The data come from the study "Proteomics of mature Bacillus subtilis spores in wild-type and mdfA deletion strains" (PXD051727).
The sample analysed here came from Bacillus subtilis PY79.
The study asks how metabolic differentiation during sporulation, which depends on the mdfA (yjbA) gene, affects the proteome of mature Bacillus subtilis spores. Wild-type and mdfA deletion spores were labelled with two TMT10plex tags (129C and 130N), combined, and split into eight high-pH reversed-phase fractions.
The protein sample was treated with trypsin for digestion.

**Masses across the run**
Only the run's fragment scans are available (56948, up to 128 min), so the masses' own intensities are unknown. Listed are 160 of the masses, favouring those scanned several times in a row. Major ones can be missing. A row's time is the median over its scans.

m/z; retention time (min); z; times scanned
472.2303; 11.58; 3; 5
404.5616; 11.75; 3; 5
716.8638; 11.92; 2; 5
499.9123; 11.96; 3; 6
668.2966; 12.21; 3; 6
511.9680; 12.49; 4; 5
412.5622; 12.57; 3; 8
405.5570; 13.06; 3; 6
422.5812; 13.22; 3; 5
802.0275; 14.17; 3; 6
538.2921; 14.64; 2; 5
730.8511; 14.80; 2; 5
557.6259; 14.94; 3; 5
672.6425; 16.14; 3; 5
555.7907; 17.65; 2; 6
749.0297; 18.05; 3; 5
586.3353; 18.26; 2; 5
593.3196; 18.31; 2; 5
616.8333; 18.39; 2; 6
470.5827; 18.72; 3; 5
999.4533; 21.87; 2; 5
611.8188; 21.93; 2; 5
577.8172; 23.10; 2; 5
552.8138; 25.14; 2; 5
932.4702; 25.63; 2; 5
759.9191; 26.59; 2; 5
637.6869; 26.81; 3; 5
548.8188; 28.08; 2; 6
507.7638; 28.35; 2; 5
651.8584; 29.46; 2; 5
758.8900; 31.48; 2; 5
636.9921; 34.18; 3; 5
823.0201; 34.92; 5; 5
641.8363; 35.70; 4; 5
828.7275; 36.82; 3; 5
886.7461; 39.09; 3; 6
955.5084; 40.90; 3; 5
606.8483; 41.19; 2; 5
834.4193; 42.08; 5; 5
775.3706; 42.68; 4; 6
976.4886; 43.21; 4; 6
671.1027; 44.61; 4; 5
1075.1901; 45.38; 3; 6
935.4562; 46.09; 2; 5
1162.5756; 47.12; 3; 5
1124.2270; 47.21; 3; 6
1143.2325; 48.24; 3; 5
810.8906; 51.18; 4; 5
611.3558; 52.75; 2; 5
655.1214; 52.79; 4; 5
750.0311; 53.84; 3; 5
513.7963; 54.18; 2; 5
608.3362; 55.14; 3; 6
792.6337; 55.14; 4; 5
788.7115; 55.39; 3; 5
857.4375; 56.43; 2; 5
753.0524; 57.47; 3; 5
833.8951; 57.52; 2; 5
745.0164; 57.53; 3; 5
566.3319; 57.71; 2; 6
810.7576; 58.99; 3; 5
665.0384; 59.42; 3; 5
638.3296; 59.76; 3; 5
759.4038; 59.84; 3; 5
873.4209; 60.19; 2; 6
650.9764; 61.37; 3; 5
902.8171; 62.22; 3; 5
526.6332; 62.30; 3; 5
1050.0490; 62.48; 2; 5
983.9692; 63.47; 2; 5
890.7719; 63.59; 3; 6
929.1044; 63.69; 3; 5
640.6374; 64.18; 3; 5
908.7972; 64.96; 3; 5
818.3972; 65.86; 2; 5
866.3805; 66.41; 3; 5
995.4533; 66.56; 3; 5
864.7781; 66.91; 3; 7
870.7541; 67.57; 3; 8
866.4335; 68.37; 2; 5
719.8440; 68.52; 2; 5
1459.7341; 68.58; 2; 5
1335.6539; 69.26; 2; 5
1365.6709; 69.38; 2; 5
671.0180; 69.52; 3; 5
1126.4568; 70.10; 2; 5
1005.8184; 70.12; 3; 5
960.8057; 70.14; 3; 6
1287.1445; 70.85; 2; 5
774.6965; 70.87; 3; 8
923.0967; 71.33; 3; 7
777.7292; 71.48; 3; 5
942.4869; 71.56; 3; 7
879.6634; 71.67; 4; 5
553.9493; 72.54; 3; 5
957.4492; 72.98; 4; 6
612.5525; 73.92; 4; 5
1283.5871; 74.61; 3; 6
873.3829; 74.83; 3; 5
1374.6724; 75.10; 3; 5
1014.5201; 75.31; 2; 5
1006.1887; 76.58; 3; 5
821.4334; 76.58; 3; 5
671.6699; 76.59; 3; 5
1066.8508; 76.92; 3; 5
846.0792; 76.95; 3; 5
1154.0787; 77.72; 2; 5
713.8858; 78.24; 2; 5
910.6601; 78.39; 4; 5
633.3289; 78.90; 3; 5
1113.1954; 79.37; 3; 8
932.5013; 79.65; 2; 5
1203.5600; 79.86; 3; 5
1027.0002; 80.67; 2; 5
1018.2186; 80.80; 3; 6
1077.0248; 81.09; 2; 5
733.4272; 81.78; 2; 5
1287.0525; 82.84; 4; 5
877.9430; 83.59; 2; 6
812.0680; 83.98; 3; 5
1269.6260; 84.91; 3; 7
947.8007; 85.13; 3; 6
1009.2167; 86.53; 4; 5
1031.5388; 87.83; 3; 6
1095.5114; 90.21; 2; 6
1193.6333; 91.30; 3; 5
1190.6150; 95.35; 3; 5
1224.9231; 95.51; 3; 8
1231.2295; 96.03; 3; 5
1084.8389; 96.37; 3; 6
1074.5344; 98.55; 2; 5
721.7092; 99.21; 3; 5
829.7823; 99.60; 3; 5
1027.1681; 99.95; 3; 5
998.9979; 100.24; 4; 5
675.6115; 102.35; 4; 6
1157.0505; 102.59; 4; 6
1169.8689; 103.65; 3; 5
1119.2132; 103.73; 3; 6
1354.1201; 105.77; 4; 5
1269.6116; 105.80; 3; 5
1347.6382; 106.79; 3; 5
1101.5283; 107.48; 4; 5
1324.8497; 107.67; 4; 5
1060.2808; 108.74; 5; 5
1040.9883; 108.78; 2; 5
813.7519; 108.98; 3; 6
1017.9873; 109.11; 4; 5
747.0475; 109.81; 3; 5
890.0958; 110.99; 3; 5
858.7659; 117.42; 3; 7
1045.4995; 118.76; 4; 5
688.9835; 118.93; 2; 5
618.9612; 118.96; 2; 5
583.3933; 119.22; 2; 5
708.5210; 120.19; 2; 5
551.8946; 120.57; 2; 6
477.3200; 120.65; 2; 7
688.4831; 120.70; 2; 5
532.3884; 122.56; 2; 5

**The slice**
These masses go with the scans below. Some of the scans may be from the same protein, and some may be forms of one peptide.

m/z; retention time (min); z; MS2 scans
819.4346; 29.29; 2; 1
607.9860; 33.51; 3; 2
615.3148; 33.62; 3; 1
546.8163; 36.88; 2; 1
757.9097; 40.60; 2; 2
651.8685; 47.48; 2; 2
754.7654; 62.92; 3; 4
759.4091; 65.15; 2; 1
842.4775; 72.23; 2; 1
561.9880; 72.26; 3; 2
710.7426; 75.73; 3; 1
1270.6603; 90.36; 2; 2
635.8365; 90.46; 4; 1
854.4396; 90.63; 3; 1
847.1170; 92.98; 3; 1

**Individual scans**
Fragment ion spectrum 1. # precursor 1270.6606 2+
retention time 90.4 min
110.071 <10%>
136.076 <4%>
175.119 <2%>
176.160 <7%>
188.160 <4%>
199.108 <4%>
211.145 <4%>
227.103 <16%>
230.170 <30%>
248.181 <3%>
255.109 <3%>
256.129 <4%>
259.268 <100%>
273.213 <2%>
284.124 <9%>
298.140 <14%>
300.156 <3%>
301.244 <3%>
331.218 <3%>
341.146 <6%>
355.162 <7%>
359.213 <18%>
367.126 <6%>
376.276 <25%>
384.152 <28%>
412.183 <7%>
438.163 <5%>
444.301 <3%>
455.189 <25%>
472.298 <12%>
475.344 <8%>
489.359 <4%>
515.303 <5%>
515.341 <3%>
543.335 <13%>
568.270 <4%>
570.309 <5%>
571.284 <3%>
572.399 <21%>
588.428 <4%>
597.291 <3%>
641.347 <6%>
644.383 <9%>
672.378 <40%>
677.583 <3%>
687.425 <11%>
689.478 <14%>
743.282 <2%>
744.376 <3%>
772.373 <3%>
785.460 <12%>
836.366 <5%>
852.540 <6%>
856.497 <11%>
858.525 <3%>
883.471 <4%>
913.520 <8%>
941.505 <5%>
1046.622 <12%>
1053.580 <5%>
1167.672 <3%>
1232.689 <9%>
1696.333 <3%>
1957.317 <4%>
First choice: [TMT6plex]-ELAEIAGVDAEEYGLN[Deamidated]M[Oxidation]LK[TMT6plex]
Reliability: 0.75
Could also be: [TMT6plex]-ELAEIAGVDAEEYGLNM[Oxidation]LK[TMT6plex] picked at isotope +1, 0.15
From: Manganese-dependent inorganic pyrophosphatase (ppaC, P37487)
Peaks accounted for, taking the likeliest candidate: 376.276 is y1; 489.359 is y2; 359.213 is b1; 472.298 is b2; 543.335 is b3; 672.378 is b4; 785.460 is b5; 856.497 is b6; 913.520 is b7; 572.399 is y3-CH4SO; 687.425 is y4-CH4SO; 331.218 is a1; 444.301 is a2; 515.341 is a3; 644.383 is a4; 136.076 is Imm-Y; 230.170 is whole tag

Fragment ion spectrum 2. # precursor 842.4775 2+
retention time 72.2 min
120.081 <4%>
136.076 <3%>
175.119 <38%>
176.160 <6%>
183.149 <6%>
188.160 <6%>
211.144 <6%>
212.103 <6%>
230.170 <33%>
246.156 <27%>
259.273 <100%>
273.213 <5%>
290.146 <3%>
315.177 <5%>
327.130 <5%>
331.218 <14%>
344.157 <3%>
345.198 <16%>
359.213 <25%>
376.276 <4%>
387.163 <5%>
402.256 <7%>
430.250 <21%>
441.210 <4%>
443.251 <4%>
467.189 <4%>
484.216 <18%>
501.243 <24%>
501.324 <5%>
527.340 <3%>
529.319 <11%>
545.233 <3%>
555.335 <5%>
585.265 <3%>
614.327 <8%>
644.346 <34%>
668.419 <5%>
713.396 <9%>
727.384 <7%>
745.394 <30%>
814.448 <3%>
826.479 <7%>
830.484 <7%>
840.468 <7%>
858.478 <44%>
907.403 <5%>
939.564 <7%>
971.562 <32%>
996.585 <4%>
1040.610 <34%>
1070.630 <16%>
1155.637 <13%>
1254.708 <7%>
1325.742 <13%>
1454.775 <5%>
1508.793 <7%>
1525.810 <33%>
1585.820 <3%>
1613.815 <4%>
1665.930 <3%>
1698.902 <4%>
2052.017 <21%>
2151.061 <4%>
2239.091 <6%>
First choice: [TMT6plex]-EAVDTLIVIPNDR
Reliability: 0.99
Could also be: n/a
From: Cell division protein FtsZ (ftsZ, P17865)
Peaks accounted for: 175.119 is y1; 290.146 is y2; 501.243 is y4; 614.327 is y5; 713.396 is y6; 826.479 is y7; 939.564 is y8; 1040.610 is y9; 1155.637 is y10; 1254.708 is y11; 1325.742 is y12; 359.213 is b1; 430.250 is b2; 529.319 is b3; 644.346 is b4; 745.394 is b5; 858.478 is b6; 971.562 is b7; 1070.630 is b8; 387.163 is y3-NH3; 484.216 is y4-NH3; 727.384 is b5-H2O; 840.468 is b6-H2O; 331.218 is a1; 402.256 is a2; 501.324 is a3; 830.484 is a6; 183.149 is internal IP-CO; 211.144 is internal IP; 212.103 is internal PN; 327.130 is internal PND; 443.251 is internal DTLI; 230.170 is whole tag

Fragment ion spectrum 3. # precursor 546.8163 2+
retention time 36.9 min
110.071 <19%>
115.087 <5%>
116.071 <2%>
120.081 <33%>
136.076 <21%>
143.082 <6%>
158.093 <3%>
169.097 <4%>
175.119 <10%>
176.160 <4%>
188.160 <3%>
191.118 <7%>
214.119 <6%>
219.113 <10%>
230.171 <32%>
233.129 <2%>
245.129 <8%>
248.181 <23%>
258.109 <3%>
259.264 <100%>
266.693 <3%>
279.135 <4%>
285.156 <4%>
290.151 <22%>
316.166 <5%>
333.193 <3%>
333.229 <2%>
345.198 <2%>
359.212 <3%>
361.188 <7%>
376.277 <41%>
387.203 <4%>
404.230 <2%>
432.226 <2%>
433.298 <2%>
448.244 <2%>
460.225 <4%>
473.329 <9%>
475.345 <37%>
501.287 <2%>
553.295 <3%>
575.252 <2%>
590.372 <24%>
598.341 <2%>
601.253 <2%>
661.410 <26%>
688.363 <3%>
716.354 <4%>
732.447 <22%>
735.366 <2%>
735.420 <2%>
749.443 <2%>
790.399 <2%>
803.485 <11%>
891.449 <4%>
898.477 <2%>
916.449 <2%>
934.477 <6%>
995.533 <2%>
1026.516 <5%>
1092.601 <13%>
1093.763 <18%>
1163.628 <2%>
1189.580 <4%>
First choice: AAFAAADVK[TMT6plex]
Reliability: 0.99
Could also be: n/a
From: Uncharacterized oxidoreductase YoxD (yoxD, P14802)
Peaks accounted for: 376.277 is y1; 475.345 is y2; 590.372 is y3; 661.410 is y4; 732.447 is y5; 803.485 is y6; 143.082 is b2; 290.151 is b3; 361.188 is b4; 432.226 is b5; 115.087 is a2; 333.193 is a4; 404.230 is a5; 214.119 is internal AAA; 258.109 is internal AAD; 120.081 is Imm-F; 230.171 is whole tag

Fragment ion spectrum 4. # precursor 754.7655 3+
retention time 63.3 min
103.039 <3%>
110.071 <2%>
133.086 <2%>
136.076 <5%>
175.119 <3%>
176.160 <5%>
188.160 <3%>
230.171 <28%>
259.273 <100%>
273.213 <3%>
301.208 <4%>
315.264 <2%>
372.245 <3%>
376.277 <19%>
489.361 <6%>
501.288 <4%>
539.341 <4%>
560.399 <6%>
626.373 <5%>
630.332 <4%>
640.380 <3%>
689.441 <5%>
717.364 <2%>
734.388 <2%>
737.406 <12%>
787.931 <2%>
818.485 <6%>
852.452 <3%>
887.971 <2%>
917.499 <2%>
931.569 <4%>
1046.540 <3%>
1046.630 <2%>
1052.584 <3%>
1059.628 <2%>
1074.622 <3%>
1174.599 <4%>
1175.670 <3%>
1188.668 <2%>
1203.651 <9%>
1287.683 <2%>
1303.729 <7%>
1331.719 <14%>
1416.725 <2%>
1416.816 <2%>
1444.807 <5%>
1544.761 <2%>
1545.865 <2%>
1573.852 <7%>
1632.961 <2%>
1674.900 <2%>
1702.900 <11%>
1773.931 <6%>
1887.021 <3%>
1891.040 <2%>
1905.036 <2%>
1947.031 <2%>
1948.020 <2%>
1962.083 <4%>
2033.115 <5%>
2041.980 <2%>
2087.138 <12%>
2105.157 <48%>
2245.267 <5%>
First choice: [TMT6plex]-AAEESK[TMT6plex]EQIEEALK[TMT6plex]
Reliability: 0.99
Could also be: n/a
From: Cell division protein FtsZ (ftsZ, P17865)
Peaks accounted for: 376.277 is y1; 489.361 is y2; 560.399 is y3; 689.441 is y4; 818.485 is y5; 931.569 is y6; 1059.628 is y7; 1188.668 is y8; 1632.961 is y10; 1891.040 is y12; 1962.083 is y13; 301.208 is b1; 372.245 is b2; 501.288 is b3; 630.332 is b4; 717.364 is b5; 1074.622 is b6; 1331.719 is b8; 1444.807 is b9; 1573.852 is b10; 1702.900 is b11; 1773.931 is b12; 1887.021 is b13; 273.213 is a1; 1046.630 is a6; 1303.729 is a8; 1416.816 is a9; 1545.865 is a10; 1674.900 is a11; 230.171 is whole tag

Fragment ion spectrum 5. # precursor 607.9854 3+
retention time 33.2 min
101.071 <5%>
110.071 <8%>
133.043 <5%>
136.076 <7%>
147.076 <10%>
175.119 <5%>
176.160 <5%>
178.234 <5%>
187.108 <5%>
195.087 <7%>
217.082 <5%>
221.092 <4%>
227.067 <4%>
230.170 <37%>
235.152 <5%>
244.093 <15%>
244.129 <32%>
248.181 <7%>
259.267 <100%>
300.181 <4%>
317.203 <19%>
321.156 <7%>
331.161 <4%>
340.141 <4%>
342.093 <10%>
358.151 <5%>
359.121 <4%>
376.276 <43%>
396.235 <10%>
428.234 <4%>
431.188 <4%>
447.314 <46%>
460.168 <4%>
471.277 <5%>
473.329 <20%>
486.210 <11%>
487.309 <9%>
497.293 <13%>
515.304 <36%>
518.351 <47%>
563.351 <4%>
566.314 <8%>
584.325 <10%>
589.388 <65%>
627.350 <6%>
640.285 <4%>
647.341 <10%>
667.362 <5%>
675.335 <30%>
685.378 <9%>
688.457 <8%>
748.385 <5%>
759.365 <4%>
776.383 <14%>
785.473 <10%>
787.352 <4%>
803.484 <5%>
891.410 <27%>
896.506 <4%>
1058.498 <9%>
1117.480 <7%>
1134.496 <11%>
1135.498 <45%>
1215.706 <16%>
First choice: [TMT6plex]-SPTC[Carbamidomethyl]TDQDVAAAK[TMT6plex]
Reliability: 0.99
Could also be: n/a
From: Manganese-dependent inorganic pyrophosphatase (ppaC, P37487)
Peaks accounted for: 376.276 is y1; 447.314 is y2; 518.351 is y3; 589.388 is y4; 688.457 is y5; 803.484 is y6; 317.203 is b1; 515.304 is b3; 675.335 is b4; 776.383 is b5; 891.410 is b6; 1134.496 is b8; 785.473 is y6-H2O; 497.293 is b3-H2O; 487.309 is a3; 647.341 is a4; 748.385 is a5; 217.082 is internal TD; 244.093 is internal DQ; 359.121 is internal DQD; 460.168 is internal TDQD; 101.071 is Imm-Q; 133.043 is Imm-C(cam); 230.170 is whole tag

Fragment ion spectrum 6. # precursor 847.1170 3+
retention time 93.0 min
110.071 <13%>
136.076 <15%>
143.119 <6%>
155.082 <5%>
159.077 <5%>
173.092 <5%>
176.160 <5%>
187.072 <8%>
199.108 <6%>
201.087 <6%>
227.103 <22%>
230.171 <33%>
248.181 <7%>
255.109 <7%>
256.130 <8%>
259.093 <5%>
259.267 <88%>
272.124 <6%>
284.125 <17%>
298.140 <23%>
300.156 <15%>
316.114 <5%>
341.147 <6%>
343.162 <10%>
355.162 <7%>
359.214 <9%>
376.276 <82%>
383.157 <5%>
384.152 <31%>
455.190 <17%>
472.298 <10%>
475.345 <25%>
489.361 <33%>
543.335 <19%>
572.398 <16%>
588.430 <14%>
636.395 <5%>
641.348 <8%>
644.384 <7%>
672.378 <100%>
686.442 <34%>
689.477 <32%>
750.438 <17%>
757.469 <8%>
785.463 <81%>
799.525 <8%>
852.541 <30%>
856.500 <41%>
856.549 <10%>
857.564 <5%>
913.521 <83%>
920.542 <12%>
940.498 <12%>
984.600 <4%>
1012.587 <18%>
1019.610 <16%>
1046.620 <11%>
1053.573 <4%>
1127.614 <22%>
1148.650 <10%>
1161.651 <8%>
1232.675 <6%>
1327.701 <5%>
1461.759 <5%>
First choice: [TMT6plex]-ELAEIAGVDAEEYGLNM[Oxidation]LK[TMT6plex]
Reliability: 0.99
Could also be: n/a
From: Manganese-dependent inorganic pyrophosphatase (ppaC, P37487)
Peaks accounted for: 376.276 is y1; 489.361 is y2; 636.395 is y3; 750.438 is y4; 920.542 is y6; 359.214 is b1; 472.298 is b2; 543.335 is b3; 672.378 is b4; 785.463 is b5; 856.500 is b6; 913.521 is b7; 1012.587 is b8; 1127.614 is b9; 1327.701 is b11; 572.398 is y3-CH4SO; 686.442 is y4-CH4SO; 799.525 is y5-CH4SO; 856.549 is y6-CH4SO; 1019.610 is y7-CH4SO; 1148.650 is y8-CH4SO; 644.384 is a4; 757.469 is a5; 984.600 is a8; 159.077 is internal DA-CO; 173.092 is internal AE-CO; 187.072 is internal DA; 201.087 is internal AE; 259.093 is internal EE; 272.124 is internal GVD; 316.114 is internal DAE; 343.162 is internal AGVD; 136.076 is Imm-Y; 230.171 is whole tag

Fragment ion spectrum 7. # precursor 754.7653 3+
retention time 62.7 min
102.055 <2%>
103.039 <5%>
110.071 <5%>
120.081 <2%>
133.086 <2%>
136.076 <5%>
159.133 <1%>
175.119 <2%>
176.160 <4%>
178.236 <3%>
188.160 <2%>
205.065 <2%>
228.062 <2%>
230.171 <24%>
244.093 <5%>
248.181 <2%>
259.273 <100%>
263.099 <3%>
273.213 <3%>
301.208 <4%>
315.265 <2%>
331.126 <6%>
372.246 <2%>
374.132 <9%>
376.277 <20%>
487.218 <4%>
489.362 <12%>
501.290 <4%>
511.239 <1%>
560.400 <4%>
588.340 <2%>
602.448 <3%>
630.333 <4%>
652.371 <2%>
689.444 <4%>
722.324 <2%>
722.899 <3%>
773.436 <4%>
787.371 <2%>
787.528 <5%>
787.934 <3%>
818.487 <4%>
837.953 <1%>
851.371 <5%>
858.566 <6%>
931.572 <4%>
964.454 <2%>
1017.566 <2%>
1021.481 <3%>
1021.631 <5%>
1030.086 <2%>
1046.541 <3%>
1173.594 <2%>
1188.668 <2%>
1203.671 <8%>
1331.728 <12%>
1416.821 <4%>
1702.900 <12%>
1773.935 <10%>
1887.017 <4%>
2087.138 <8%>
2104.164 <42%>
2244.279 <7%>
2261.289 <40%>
Same precursor as scan 4. The peaks in common include scan 4's b13, y1, y2, y3, y4, y5, y6 and y8.
First choice: [TMT6plex]-AAEESK[TMT6plex]EQIEEALK[TMT6plex]
Reliability: 0.99
Could also be: n/a
From: Cell division protein FtsZ (ftsZ, P17865)
Peaks accounted for: 376.277 is y1; 489.362 is y2; 560.400 is y3; 689.444 is y4; 818.487 is y5; 931.572 is y6; 1188.668 is y8; 301.208 is b1; 372.246 is b2; 501.290 is b3; 630.333 is b4; 1203.671 is b7; 1331.728 is b8; 1702.900 is b11; 1773.935 is b12; 1887.017 is b13; 273.213 is a1; 102.055 is Imm-E; 230.171 is whole tag

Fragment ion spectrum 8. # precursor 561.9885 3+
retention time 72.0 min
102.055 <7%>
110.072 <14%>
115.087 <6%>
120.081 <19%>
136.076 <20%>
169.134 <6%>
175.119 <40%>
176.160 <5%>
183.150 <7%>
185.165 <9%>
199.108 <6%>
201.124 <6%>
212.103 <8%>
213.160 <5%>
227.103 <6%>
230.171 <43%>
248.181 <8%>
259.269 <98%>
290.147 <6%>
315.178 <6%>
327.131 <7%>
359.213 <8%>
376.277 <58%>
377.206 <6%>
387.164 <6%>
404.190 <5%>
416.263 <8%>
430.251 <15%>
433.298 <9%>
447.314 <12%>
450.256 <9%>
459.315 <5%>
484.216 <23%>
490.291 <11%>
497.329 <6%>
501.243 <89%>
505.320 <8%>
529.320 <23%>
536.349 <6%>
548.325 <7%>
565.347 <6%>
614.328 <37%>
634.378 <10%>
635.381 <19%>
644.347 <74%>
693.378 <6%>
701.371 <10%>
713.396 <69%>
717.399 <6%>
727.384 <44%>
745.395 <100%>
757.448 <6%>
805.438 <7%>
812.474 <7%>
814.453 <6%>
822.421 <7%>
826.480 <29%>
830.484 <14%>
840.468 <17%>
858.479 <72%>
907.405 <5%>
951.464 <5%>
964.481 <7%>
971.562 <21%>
Same neutral mass as scan 2, in a different charge state and at about the same time. Shared peaks include scan 2's b6, b7, y1, y2, y4, y5, y6 and y7.
First choice: [TMT6plex]-EAVDTLIVIPNDR
Reliability: 0.99
Could also be: n/a
From: Cell division protein FtsZ (ftsZ, P17865)
Peaks accounted for: 175.119 is y1; 290.147 is y2; 404.190 is y3; 501.243 is y4; 614.328 is y5; 713.396 is y6; 826.480 is y7; 359.213 is b1; 430.251 is b2; 529.320 is b3; 644.347 is b4; 745.395 is b5; 858.479 is b6; 971.562 is b7; 387.164 is y3-NH3; 484.216 is y4-NH3; 727.384 is b5-H2O; 840.468 is b6-H2O; 717.399 is a5; 830.484 is a6; 185.165 is internal IV-CO; 212.103 is internal PN; 213.160 is internal IV; 327.131 is internal PND; 102.055 is Imm-E; 230.171 is whole tag

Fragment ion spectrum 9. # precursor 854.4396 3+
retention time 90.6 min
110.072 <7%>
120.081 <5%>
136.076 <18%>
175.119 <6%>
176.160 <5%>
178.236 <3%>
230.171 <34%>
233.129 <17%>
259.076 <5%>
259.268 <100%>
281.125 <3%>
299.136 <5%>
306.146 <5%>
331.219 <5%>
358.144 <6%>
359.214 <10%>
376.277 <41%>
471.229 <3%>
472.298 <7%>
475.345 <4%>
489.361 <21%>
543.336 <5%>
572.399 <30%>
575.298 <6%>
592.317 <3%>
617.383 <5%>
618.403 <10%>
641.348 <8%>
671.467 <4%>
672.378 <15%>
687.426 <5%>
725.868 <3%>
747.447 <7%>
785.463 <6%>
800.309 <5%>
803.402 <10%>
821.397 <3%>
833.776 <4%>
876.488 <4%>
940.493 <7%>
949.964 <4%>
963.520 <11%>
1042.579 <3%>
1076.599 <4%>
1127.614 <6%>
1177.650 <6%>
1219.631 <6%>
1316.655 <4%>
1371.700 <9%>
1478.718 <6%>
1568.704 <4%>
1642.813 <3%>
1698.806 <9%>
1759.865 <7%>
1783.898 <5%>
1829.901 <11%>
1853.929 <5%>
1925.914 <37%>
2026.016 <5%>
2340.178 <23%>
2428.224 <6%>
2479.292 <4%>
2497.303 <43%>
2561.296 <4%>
Relative to scan 6, the neutral mass is about 21.97 Da heavier. The peaks in common include that scan's b1, b2, b3, b4, b5, y1 and y2.
First choice: [TMT6plex]-ELAEIAGVDAEEYGLNM[Oxidation]LK[TMT6plex], carrying a sodium ion in place of a proton (+21.982 Da) at an undetermined site
Reliability: 0.90
Could also be: n/a
From: Manganese-dependent inorganic pyrophosphatase (ppaC, P37487)
Peaks accounted for: 376.277 is y1; 489.361 is y2; 359.214 is b1; 472.298 is b2; 543.336 is b3; 672.378 is b4; 785.463 is b5; 1478.718 is b12; 1698.806 is b14; 572.399 is y3-CH4SO; 331.219 is a1; 136.076 is Imm-Y; 230.171 is whole tag

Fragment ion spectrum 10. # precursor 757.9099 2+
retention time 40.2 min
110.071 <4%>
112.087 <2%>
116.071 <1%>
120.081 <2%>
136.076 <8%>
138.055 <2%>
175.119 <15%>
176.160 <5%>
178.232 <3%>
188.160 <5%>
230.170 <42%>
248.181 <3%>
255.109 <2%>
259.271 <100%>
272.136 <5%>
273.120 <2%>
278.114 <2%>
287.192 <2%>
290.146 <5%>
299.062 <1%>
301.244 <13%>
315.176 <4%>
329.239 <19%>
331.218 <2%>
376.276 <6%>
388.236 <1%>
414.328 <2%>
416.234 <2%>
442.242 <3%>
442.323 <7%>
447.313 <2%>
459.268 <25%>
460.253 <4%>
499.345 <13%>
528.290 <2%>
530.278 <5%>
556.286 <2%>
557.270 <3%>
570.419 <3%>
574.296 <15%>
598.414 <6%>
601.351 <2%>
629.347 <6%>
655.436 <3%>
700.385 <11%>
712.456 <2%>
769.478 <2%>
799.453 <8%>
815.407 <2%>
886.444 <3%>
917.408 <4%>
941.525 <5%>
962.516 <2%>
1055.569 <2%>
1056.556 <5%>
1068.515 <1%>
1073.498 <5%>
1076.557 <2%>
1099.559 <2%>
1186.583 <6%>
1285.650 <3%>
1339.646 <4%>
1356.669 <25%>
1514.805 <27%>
First choice: [TMT6plex]-VIGVGGGGN[Deamidated]NAVN[Deamidated]R
Reliability: 0.75
Could also be: [TMT6plex]-VIGVGGGGN[Deamidated]N[Deamidated]AVNR, 0.20
From: Cell division protein FtsZ (ftsZ, P17865)
Peaks accounted for, taking the likeliest candidate: 175.119 is y1; 290.146 is y2; 460.253 is y4; 574.296 is y5; 917.408 is y10; 1073.498 is y12; 1186.583 is y13; 329.239 is b1; 442.323 is b2; 499.345 is b3; 598.414 is b4; 655.436 is b5; 712.456 is b6; 769.478 is b7; 941.525 is b9; 1055.569 is b10; 272.136 is y2-H2O; 273.120 is y2-NH3; 442.242 is y4-H2O; 557.270 is y5-NH3; 301.244 is a1; 414.328 is a2; 570.419 is a4; 1514.805 is p; 112.087 is Imm-R-NH3; 230.170 is whole tag

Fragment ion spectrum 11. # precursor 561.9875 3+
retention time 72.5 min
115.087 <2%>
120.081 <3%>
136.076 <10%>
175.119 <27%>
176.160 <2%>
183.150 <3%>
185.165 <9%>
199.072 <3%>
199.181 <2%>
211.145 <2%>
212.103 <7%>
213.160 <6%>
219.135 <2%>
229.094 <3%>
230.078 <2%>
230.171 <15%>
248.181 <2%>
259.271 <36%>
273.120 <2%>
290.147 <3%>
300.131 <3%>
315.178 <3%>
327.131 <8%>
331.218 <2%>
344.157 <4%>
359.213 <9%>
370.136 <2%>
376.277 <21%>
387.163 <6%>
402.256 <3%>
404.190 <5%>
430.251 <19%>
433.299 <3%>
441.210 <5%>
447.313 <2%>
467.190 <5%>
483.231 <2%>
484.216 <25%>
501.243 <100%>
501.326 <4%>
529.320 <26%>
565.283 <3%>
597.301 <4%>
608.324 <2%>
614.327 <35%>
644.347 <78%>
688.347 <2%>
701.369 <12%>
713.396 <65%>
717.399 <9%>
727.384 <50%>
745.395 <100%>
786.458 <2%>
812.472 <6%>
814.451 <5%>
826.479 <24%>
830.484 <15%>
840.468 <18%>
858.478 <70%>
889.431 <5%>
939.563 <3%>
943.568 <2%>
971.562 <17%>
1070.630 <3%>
The same neutral mass as scan 2, at another charge and at about the same time. The peaks in common include scan 2's b8, y1, y2, y4, y5, y6, y7 and y8.
First choice: [TMT6plex]-EAVDTLIVIPNDR
Reliability: 0.99
Could also be: n/a
From: Cell division protein FtsZ (ftsZ, P17865)
Peaks accounted for: 175.119 is y1; 290.147 is y2; 404.190 is y3; 501.243 is y4; 614.327 is y5; 713.396 is y6; 826.479 is y7; 939.563 is y8; 359.213 is b1; 430.251 is b2; 529.320 is b3; 644.347 is b4; 745.395 is b5; 858.478 is b6; 971.562 is b7; 1070.630 is b8; 273.120 is y2-NH3; 387.163 is y3-NH3; 483.231 is y4-H2O; 484.216 is y4-NH3; 597.301 is y5-NH3; 727.384 is b5-H2O; 840.468 is b6-H2O; 331.218 is a1; 402.256 is a2; 501.326 is a3; 717.399 is a5; 830.484 is a6; 943.568 is a7; 183.150 is internal IP-CO; 185.165 is internal IV-CO; 211.145 is internal IP; 212.103 is internal PN; 213.160 is internal IV; 230.078 is internal ND; 327.131 is internal PND; 230.171 is whole tag

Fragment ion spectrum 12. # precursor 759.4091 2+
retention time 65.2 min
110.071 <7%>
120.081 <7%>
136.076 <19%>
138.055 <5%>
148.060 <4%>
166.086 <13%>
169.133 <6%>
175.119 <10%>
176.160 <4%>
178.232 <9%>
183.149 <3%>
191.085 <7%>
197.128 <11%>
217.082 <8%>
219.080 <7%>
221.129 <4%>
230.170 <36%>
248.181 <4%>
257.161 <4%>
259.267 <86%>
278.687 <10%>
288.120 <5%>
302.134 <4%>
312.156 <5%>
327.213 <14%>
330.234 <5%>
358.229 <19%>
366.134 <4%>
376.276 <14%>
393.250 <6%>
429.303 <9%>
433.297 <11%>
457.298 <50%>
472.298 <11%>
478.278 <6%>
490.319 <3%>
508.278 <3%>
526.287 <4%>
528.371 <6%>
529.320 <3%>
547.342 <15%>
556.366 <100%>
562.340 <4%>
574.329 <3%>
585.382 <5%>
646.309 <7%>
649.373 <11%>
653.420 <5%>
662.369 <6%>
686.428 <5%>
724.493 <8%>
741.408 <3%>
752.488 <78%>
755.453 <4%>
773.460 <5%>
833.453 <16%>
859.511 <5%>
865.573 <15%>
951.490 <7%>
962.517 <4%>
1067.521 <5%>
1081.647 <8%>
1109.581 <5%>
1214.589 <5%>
First choice: [TMT6plex]-QVVPVLTDAM[Oxidation]AE
Reliability: 0.99
Could also be: n/a
From: Manganese-dependent inorganic pyrophosphatase (ppaC, P37487)
Peaks accounted for: 148.060 is y1; 366.134 is y3; 358.229 is b1; 457.298 is b2; 556.366 is b3; 653.420 is b4; 752.488 is b5; 865.573 is b6; 1081.647 is b8; 302.134 is y3-CH4SO; 330.234 is a1; 429.303 is a2; 528.371 is a3; 724.493 is a5; 288.120 is internal TDA; 526.287 is internal PVLTD; 230.170 is whole tag

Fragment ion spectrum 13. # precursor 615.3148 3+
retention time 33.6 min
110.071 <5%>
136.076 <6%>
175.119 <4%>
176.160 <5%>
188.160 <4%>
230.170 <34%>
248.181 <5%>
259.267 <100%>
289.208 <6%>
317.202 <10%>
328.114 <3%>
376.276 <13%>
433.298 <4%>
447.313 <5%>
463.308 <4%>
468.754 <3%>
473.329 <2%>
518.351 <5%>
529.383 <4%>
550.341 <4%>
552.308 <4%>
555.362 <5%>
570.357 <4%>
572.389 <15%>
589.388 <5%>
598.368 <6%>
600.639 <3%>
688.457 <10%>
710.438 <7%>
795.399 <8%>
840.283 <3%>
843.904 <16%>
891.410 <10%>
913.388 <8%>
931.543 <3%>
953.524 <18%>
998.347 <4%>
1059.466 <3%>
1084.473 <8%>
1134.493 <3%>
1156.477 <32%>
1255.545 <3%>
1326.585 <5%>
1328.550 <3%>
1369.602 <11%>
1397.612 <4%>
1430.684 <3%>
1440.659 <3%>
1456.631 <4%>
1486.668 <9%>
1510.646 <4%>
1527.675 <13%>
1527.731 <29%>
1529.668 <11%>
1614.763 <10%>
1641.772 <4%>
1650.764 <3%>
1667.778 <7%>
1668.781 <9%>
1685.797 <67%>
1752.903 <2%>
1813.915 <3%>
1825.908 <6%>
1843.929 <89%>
Compared with scan 5, this peptide measures about 21.99 Da heavier. Recurring here: scan 5's b1, y1, y2, y3, y4 and y5. Moved by the same mass: that scan's b6 to 913.388, b8 to 1156.477.
First choice: [TMT6plex]-SPTC[Carbamidomethyl]TDQDVAAAK[TMT6plex] and a sodium ion in place of a proton (+21.982 Da), position not fixed by the fragments
Reliability: 0.90
Could also be: n/a
From: Manganese-dependent inorganic pyrophosphatase (ppaC, P37487)
Peaks accounted for: 376.276 is y1; 447.313 is y2; 518.351 is y3; 589.388 is y4; 688.457 is y5; 931.543 is y7; 1430.684 is y11; 1527.731 is y12; 317.202 is b1; 913.388 is b6; 1156.477 is b8; 1255.545 is b9; 1326.585 is b10; 1397.612 is b11; 289.208 is a1; 1843.929 is p; 230.170 is whole tag

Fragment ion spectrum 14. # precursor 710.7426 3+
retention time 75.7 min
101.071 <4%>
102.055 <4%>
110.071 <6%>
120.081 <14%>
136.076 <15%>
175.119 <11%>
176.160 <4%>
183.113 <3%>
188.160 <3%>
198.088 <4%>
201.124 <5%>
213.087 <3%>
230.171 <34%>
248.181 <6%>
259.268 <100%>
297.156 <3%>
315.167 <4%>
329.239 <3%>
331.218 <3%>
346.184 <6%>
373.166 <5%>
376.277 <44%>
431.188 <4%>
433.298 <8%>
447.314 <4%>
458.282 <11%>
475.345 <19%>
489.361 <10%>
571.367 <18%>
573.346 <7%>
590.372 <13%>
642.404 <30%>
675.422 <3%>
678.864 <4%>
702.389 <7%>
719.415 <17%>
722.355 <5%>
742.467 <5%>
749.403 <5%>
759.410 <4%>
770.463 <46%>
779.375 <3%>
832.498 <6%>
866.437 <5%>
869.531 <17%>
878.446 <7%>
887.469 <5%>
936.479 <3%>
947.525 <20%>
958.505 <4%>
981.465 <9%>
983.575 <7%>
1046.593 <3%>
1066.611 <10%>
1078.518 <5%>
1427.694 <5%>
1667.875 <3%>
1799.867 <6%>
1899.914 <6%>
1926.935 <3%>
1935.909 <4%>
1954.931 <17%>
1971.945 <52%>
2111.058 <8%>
First choice: [TMT6plex]-VEIAQVNTVDIEDVK[TMT6plex]
Reliability: 0.99
Could also be: n/a
From: Manganese-dependent inorganic pyrophosphatase (ppaC, P37487)
Peaks accounted for: 376.277 is y1; 475.345 is y2; 590.372 is y3; 719.415 is y4; 832.498 is y5; 947.525 is y6; 1046.593 is y7; 329.239 is b1; 458.282 is b2; 571.367 is b3; 642.404 is b4; 770.463 is b5; 869.531 is b6; 983.575 is b7; 573.346 is y3-NH3; 702.389 is y4-NH3; 1066.611 is b8-H2O; 742.467 is a5; 297.156 is internal VNT-H2O; 315.167 is internal VNT; 101.071 is Imm-Q; 102.055 is Imm-E; 230.171 is whole tag

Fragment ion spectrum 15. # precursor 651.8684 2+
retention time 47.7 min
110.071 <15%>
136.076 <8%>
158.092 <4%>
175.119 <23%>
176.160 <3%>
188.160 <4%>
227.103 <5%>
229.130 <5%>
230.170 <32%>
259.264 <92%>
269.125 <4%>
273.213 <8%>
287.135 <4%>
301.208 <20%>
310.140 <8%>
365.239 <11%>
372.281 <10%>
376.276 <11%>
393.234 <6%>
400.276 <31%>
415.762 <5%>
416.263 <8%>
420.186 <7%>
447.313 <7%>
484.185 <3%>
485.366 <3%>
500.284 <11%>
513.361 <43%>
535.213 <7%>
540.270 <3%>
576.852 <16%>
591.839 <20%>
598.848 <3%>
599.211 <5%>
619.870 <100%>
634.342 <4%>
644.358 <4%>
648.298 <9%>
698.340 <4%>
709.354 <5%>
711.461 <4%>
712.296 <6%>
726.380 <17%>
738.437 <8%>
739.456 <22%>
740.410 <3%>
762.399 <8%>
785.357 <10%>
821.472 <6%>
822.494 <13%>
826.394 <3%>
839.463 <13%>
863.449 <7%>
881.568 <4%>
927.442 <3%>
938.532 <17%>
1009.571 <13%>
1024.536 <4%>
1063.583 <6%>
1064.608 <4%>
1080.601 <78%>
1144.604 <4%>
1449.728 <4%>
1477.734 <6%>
First choice: [TMT6plex]-AVLPEM[Oxidation]IER
Reliability: 0.99
Could also be: n/a
From: Uncharacterized oxidoreductase YoxD (yoxD, P14802)
Peaks accounted for: 175.119 is y1; 301.208 is b1; 400.276 is b2; 513.361 is b3; 739.456 is b5; 158.092 is y1-NH3; 287.135 is y2-NH3; 500.284 is y4-CH4SO; 726.380 is y6-CH4SO; 839.463 is y7-CH4SO; 938.532 is y8-CH4SO; 822.494 is b6-CH4SO; 273.213 is a1; 372.281 is a2; 485.366 is a3; 711.461 is a5; 619.870 is p-CH4SO++; 230.170 is whole tag

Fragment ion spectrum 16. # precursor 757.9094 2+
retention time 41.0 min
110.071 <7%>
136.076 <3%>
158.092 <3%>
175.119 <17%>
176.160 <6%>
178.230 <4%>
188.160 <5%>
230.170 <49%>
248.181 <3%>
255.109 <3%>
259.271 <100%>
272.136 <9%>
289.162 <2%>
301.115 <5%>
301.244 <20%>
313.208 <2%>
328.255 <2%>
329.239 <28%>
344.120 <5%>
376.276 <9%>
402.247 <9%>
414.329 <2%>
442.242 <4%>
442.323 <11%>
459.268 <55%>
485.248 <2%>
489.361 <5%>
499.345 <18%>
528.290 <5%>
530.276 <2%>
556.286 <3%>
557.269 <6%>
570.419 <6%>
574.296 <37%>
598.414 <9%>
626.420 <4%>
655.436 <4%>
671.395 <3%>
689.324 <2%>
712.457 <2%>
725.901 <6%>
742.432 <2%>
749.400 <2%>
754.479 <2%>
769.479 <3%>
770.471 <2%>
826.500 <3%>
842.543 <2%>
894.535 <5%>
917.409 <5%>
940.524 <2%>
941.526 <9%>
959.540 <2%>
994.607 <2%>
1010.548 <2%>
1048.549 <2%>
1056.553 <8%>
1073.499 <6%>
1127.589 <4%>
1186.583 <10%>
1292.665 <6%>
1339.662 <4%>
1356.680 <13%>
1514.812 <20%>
First choice: [TMT6plex]-VIGVGGGGN[Deamidated]N[Deamidated]AVNR
Reliability: 0.99
Could also be: n/a
From: Cell division protein FtsZ (ftsZ, P17865)
Peaks accounted for: 175.119 is y1; 289.162 is y2; 459.268 is y4; 574.296 is y5; 689.324 is y6; 917.409 is y10; 1073.499 is y12; 1186.583 is y13; 329.239 is b1; 442.323 is b2; 499.345 is b3; 598.414 is b4; 655.436 is b5; 712.457 is b6; 769.479 is b7; 826.500 is b8; 941.526 is b9; 1056.553 is b10; 1127.589 is b11; 158.092 is y1-NH3; 272.136 is y2-NH3; 442.242 is y4-NH3; 557.269 is y5-NH3; 301.244 is a1; 414.329 is a2; 570.419 is a4; 749.400 is p-NH3++; 1514.812 is p; 230.170 is whole tag

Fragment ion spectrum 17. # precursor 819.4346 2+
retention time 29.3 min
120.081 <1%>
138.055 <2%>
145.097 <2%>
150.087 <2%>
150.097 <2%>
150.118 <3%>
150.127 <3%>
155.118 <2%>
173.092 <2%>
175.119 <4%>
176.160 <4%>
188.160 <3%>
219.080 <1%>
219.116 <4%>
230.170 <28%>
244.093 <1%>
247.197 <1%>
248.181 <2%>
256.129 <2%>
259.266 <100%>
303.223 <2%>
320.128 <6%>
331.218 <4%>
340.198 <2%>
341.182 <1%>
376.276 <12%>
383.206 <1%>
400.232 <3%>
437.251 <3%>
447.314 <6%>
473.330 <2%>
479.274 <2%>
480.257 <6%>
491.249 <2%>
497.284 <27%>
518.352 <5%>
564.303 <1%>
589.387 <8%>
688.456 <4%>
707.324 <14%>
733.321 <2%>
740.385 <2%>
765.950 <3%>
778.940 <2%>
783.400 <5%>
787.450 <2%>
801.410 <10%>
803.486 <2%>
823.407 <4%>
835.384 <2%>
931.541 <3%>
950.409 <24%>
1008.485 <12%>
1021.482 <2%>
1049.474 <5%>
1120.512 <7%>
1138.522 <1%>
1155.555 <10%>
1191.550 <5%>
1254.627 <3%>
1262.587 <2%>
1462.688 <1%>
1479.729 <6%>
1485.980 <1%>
Compared with scan 5, this peptide measures about 184.08 Da lighter. Recurring here: that scan's y1, y2, y3, y4, y5 and y6. Shifted by that mass: that scan's b3 to 331.218 (b1 here), b4 to 491.249 (b2 here), b6 to 707.324 (b4 here), b8 to 950.409 (b6 here).
First choice: [TMT6plex]-TC[Carbamidomethyl]TDQDVAAAK[TMT6plex]
Reliability: 0.99
Could also be: n/a
From: Manganese-dependent inorganic pyrophosphatase (ppaC, P37487)
Peaks accounted for: 376.276 is y1; 447.314 is y2; 518.352 is y3; 589.387 is y4; 688.456 is y5; 803.486 is y6; 931.541 is y7; 331.218 is b1; 491.249 is b2; 707.324 is b4; 835.384 is b5; 950.409 is b6; 1049.474 is b7; 1120.512 is b8; 1191.550 is b9; 1262.587 is b10; 303.223 is a1; 564.303 is a3; 1021.482 is a7; 230.170 is whole tag

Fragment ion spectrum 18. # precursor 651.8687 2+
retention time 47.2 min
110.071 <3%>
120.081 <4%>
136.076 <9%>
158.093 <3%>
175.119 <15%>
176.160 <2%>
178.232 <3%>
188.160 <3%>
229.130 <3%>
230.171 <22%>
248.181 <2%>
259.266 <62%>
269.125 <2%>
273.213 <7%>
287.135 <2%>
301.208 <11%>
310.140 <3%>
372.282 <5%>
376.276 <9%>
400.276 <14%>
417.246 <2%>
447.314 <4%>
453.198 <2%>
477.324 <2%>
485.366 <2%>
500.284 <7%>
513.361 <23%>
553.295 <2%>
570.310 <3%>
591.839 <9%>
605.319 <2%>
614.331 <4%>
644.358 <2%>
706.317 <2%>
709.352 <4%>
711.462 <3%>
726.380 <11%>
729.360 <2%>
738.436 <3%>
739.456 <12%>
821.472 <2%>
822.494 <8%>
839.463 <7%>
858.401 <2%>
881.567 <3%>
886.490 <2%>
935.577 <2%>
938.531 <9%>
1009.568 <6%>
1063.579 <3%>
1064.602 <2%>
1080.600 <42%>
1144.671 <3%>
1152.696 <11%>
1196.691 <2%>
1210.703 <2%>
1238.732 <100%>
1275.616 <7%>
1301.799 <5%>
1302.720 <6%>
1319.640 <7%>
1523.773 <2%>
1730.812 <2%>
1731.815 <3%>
The same precursor as scan 15. The peaks in common include that scan's b1, b2, b3, b5 and y1.
First choice: [TMT6plex]-AVLPEM[Oxidation]IER
Reliability: 0.99
Could also be: n/a
From: Uncharacterized oxidoreductase YoxD (yoxD, P14802)
Peaks accounted for: 175.119 is y1; 417.246 is y3; 301.208 is b1; 400.276 is b2; 513.361 is b3; 739.456 is b5; 886.490 is b6; 158.093 is y1-NH3; 287.135 is y2-NH3; 500.284 is y4-CH4SO; 726.380 is y6-CH4SO; 839.463 is y7-CH4SO; 938.531 is y8-CH4SO; 822.494 is b6-CH4SO; 935.577 is b7-CH4SO; 273.213 is a1; 372.282 is a2; 485.366 is a3; 711.462 is a5; 230.171 is whole tag

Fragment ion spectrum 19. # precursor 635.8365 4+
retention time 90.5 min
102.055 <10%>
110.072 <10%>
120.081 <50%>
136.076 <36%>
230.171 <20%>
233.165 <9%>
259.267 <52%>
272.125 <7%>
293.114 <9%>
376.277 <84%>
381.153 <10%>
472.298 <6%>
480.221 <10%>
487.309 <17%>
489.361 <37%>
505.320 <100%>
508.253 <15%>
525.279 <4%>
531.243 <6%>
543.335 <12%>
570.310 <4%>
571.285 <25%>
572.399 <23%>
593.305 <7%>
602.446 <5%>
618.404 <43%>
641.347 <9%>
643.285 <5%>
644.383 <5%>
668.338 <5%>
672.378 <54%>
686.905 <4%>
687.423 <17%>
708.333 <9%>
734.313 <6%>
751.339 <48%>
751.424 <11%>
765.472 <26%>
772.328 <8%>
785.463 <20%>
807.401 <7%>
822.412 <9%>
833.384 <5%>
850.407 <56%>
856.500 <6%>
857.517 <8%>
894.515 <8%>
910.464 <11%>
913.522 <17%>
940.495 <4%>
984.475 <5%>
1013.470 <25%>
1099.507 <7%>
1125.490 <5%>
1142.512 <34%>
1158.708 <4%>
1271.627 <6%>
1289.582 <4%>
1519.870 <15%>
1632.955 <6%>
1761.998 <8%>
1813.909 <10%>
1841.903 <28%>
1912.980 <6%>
Against scan 6, this peptide measures about 0.99 Da heavier. Recurring here: that scan's b2, b3, b4, b5, b6, b7, y1 and y2. Moved by the same mass: that scan's y4 to 751.424.
First choice: [TMT6plex]-ELAEIAGVDAEEYGLN[Deamidated]M[Oxidation]LK[TMT6plex]
Reliability: 0.95
Could also be: n/a
From: Manganese-dependent inorganic pyrophosphatase (ppaC, P37487)
Peaks accounted for: 376.277 is y1; 489.361 is y2; 751.424 is y4; 472.298 is b2; 543.335 is b3; 672.378 is b4; 785.463 is b5; 856.500 is b6; 913.522 is b7; 572.399 is y3-CH4SO; 687.423 is y4-CH4SO; 644.383 is a4; 272.125 is internal GVD; 102.055 is Imm-E; 136.076 is Imm-Y; 230.171 is whole tag

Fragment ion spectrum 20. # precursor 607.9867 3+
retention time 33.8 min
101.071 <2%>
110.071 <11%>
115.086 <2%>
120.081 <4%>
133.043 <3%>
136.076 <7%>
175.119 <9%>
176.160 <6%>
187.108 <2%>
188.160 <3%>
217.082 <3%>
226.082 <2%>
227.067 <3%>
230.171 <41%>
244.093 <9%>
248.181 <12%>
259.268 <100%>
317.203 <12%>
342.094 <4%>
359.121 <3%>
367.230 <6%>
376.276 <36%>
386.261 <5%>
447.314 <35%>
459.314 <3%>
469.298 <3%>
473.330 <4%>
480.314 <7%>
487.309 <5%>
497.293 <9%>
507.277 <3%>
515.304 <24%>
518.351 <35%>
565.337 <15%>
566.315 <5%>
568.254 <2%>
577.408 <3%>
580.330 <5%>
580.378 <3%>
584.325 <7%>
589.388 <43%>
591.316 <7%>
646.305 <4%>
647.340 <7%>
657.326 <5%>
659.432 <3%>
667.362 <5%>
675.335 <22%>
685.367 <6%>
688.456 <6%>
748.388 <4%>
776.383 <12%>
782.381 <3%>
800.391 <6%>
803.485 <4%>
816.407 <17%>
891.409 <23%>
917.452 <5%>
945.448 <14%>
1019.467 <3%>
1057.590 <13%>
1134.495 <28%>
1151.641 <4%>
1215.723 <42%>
The same precursor as scan 5. The peaks in common include scan 5's b6, b8, y1, y2, y3, y4, y5 and y6.
First choice: [TMT6plex]-SPTC[Carbamidomethyl]TDQDVAAAK[TMT6plex]
Reliability: 0.99
Could also be: n/a
From: Manganese-dependent inorganic pyrophosphatase (ppaC, P37487)
Peaks accounted for: 376.276 is y1; 447.314 is y2; 518.351 is y3; 589.388 is y4; 688.456 is y5; 803.485 is y6; 317.203 is b1; 515.304 is b3; 675.335 is b4; 776.383 is b5; 891.409 is b6; 1019.467 is b7; 1134.495 is b8; 497.293 is b3-H2O; 657.326 is b4-H2O; 386.261 is a2; 487.309 is a3; 647.340 is a4; 748.388 is a5; 217.082 is internal TD; 244.093 is internal DQ; 359.121 is internal DQD; 101.071 is Imm-Q; 133.043 is Imm-C(cam); 230.171 is whole tag

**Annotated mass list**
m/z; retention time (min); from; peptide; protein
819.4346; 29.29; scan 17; [TMT6plex]-TC[Carbamidomethyl]TDQDVAAAK[TMT6plex]; ppaC
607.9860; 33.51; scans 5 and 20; [TMT6plex]-SPTC[Carbamidomethyl]TDQDVAAAK[TMT6plex]; ppaC
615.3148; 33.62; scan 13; [TMT6plex]-SPTC[Carbamidomethyl]TDQDVAAAK[TMT6plex] with a sodium ion in place of a proton (+21.982 Da) (unlocalised); ppaC
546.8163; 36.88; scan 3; AAFAAADVK[TMT6plex]; yoxD
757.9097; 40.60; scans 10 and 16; [TMT6plex]-VIGVGGGGN[Deamidated]N[Deamidated]AVNR; ftsZ
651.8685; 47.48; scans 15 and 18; [TMT6plex]-AVLPEM[Oxidation]IER; yoxD
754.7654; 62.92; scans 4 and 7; [TMT6plex]-AAEESK[TMT6plex]EQIEEALK[TMT6plex]; ftsZ
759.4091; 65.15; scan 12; [TMT6plex]-QVVPVLTDAM[Oxidation]AE; ppaC
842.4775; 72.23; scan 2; [TMT6plex]-EAVDTLIVIPNDR; ftsZ
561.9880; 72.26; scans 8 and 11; [TMT6plex]-EAVDTLIVIPNDR; ftsZ
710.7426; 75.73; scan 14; [TMT6plex]-VEIAQVNTVDIEDVK[TMT6plex]; ppaC
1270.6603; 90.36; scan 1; [TMT6plex]-ELAEIAGVDAEEYGLN[Deamidated]M[Oxidation]LK[TMT6plex] (uncertain); ppaC
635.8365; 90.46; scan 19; [TMT6plex]-ELAEIAGVDAEEYGLN[Deamidated]M[Oxidation]LK[TMT6plex]; ppaC
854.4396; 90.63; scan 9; [TMT6plex]-ELAEIAGVDAEEYGLNM[Oxidation]LK[TMT6plex] with a sodium ion in place of a proton (+21.982 Da); the site is not settled; ppaC
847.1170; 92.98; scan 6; [TMT6plex]-ELAEIAGVDAEEYGLNM[Oxidation]LK[TMT6plex]; ppaC

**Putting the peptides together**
- Scans 1, 5, 6, 9, 12, 13, 14, 17, 19 and 20: 5 peptides of Manganese-dependent inorganic pyrophosphatase (ppaC, P37487). These scans cover residues 155-186, 214-228 and 298-309 of its 309 residues.
- Scans 2, 4, 7, 8, 10, 11 and 16: 3 peptides of Cell division protein FtsZ (ftsZ, P17865). These scans cover residues 16-29, 81-94 and 156-168 of its 382 residues.
- Scans 3, 15 and 18: 2 peptides of Uncharacterized oxidoreductase YoxD (yoxD, P14802). These scans cover residues 57-65 and 124-132 of its 238 residues.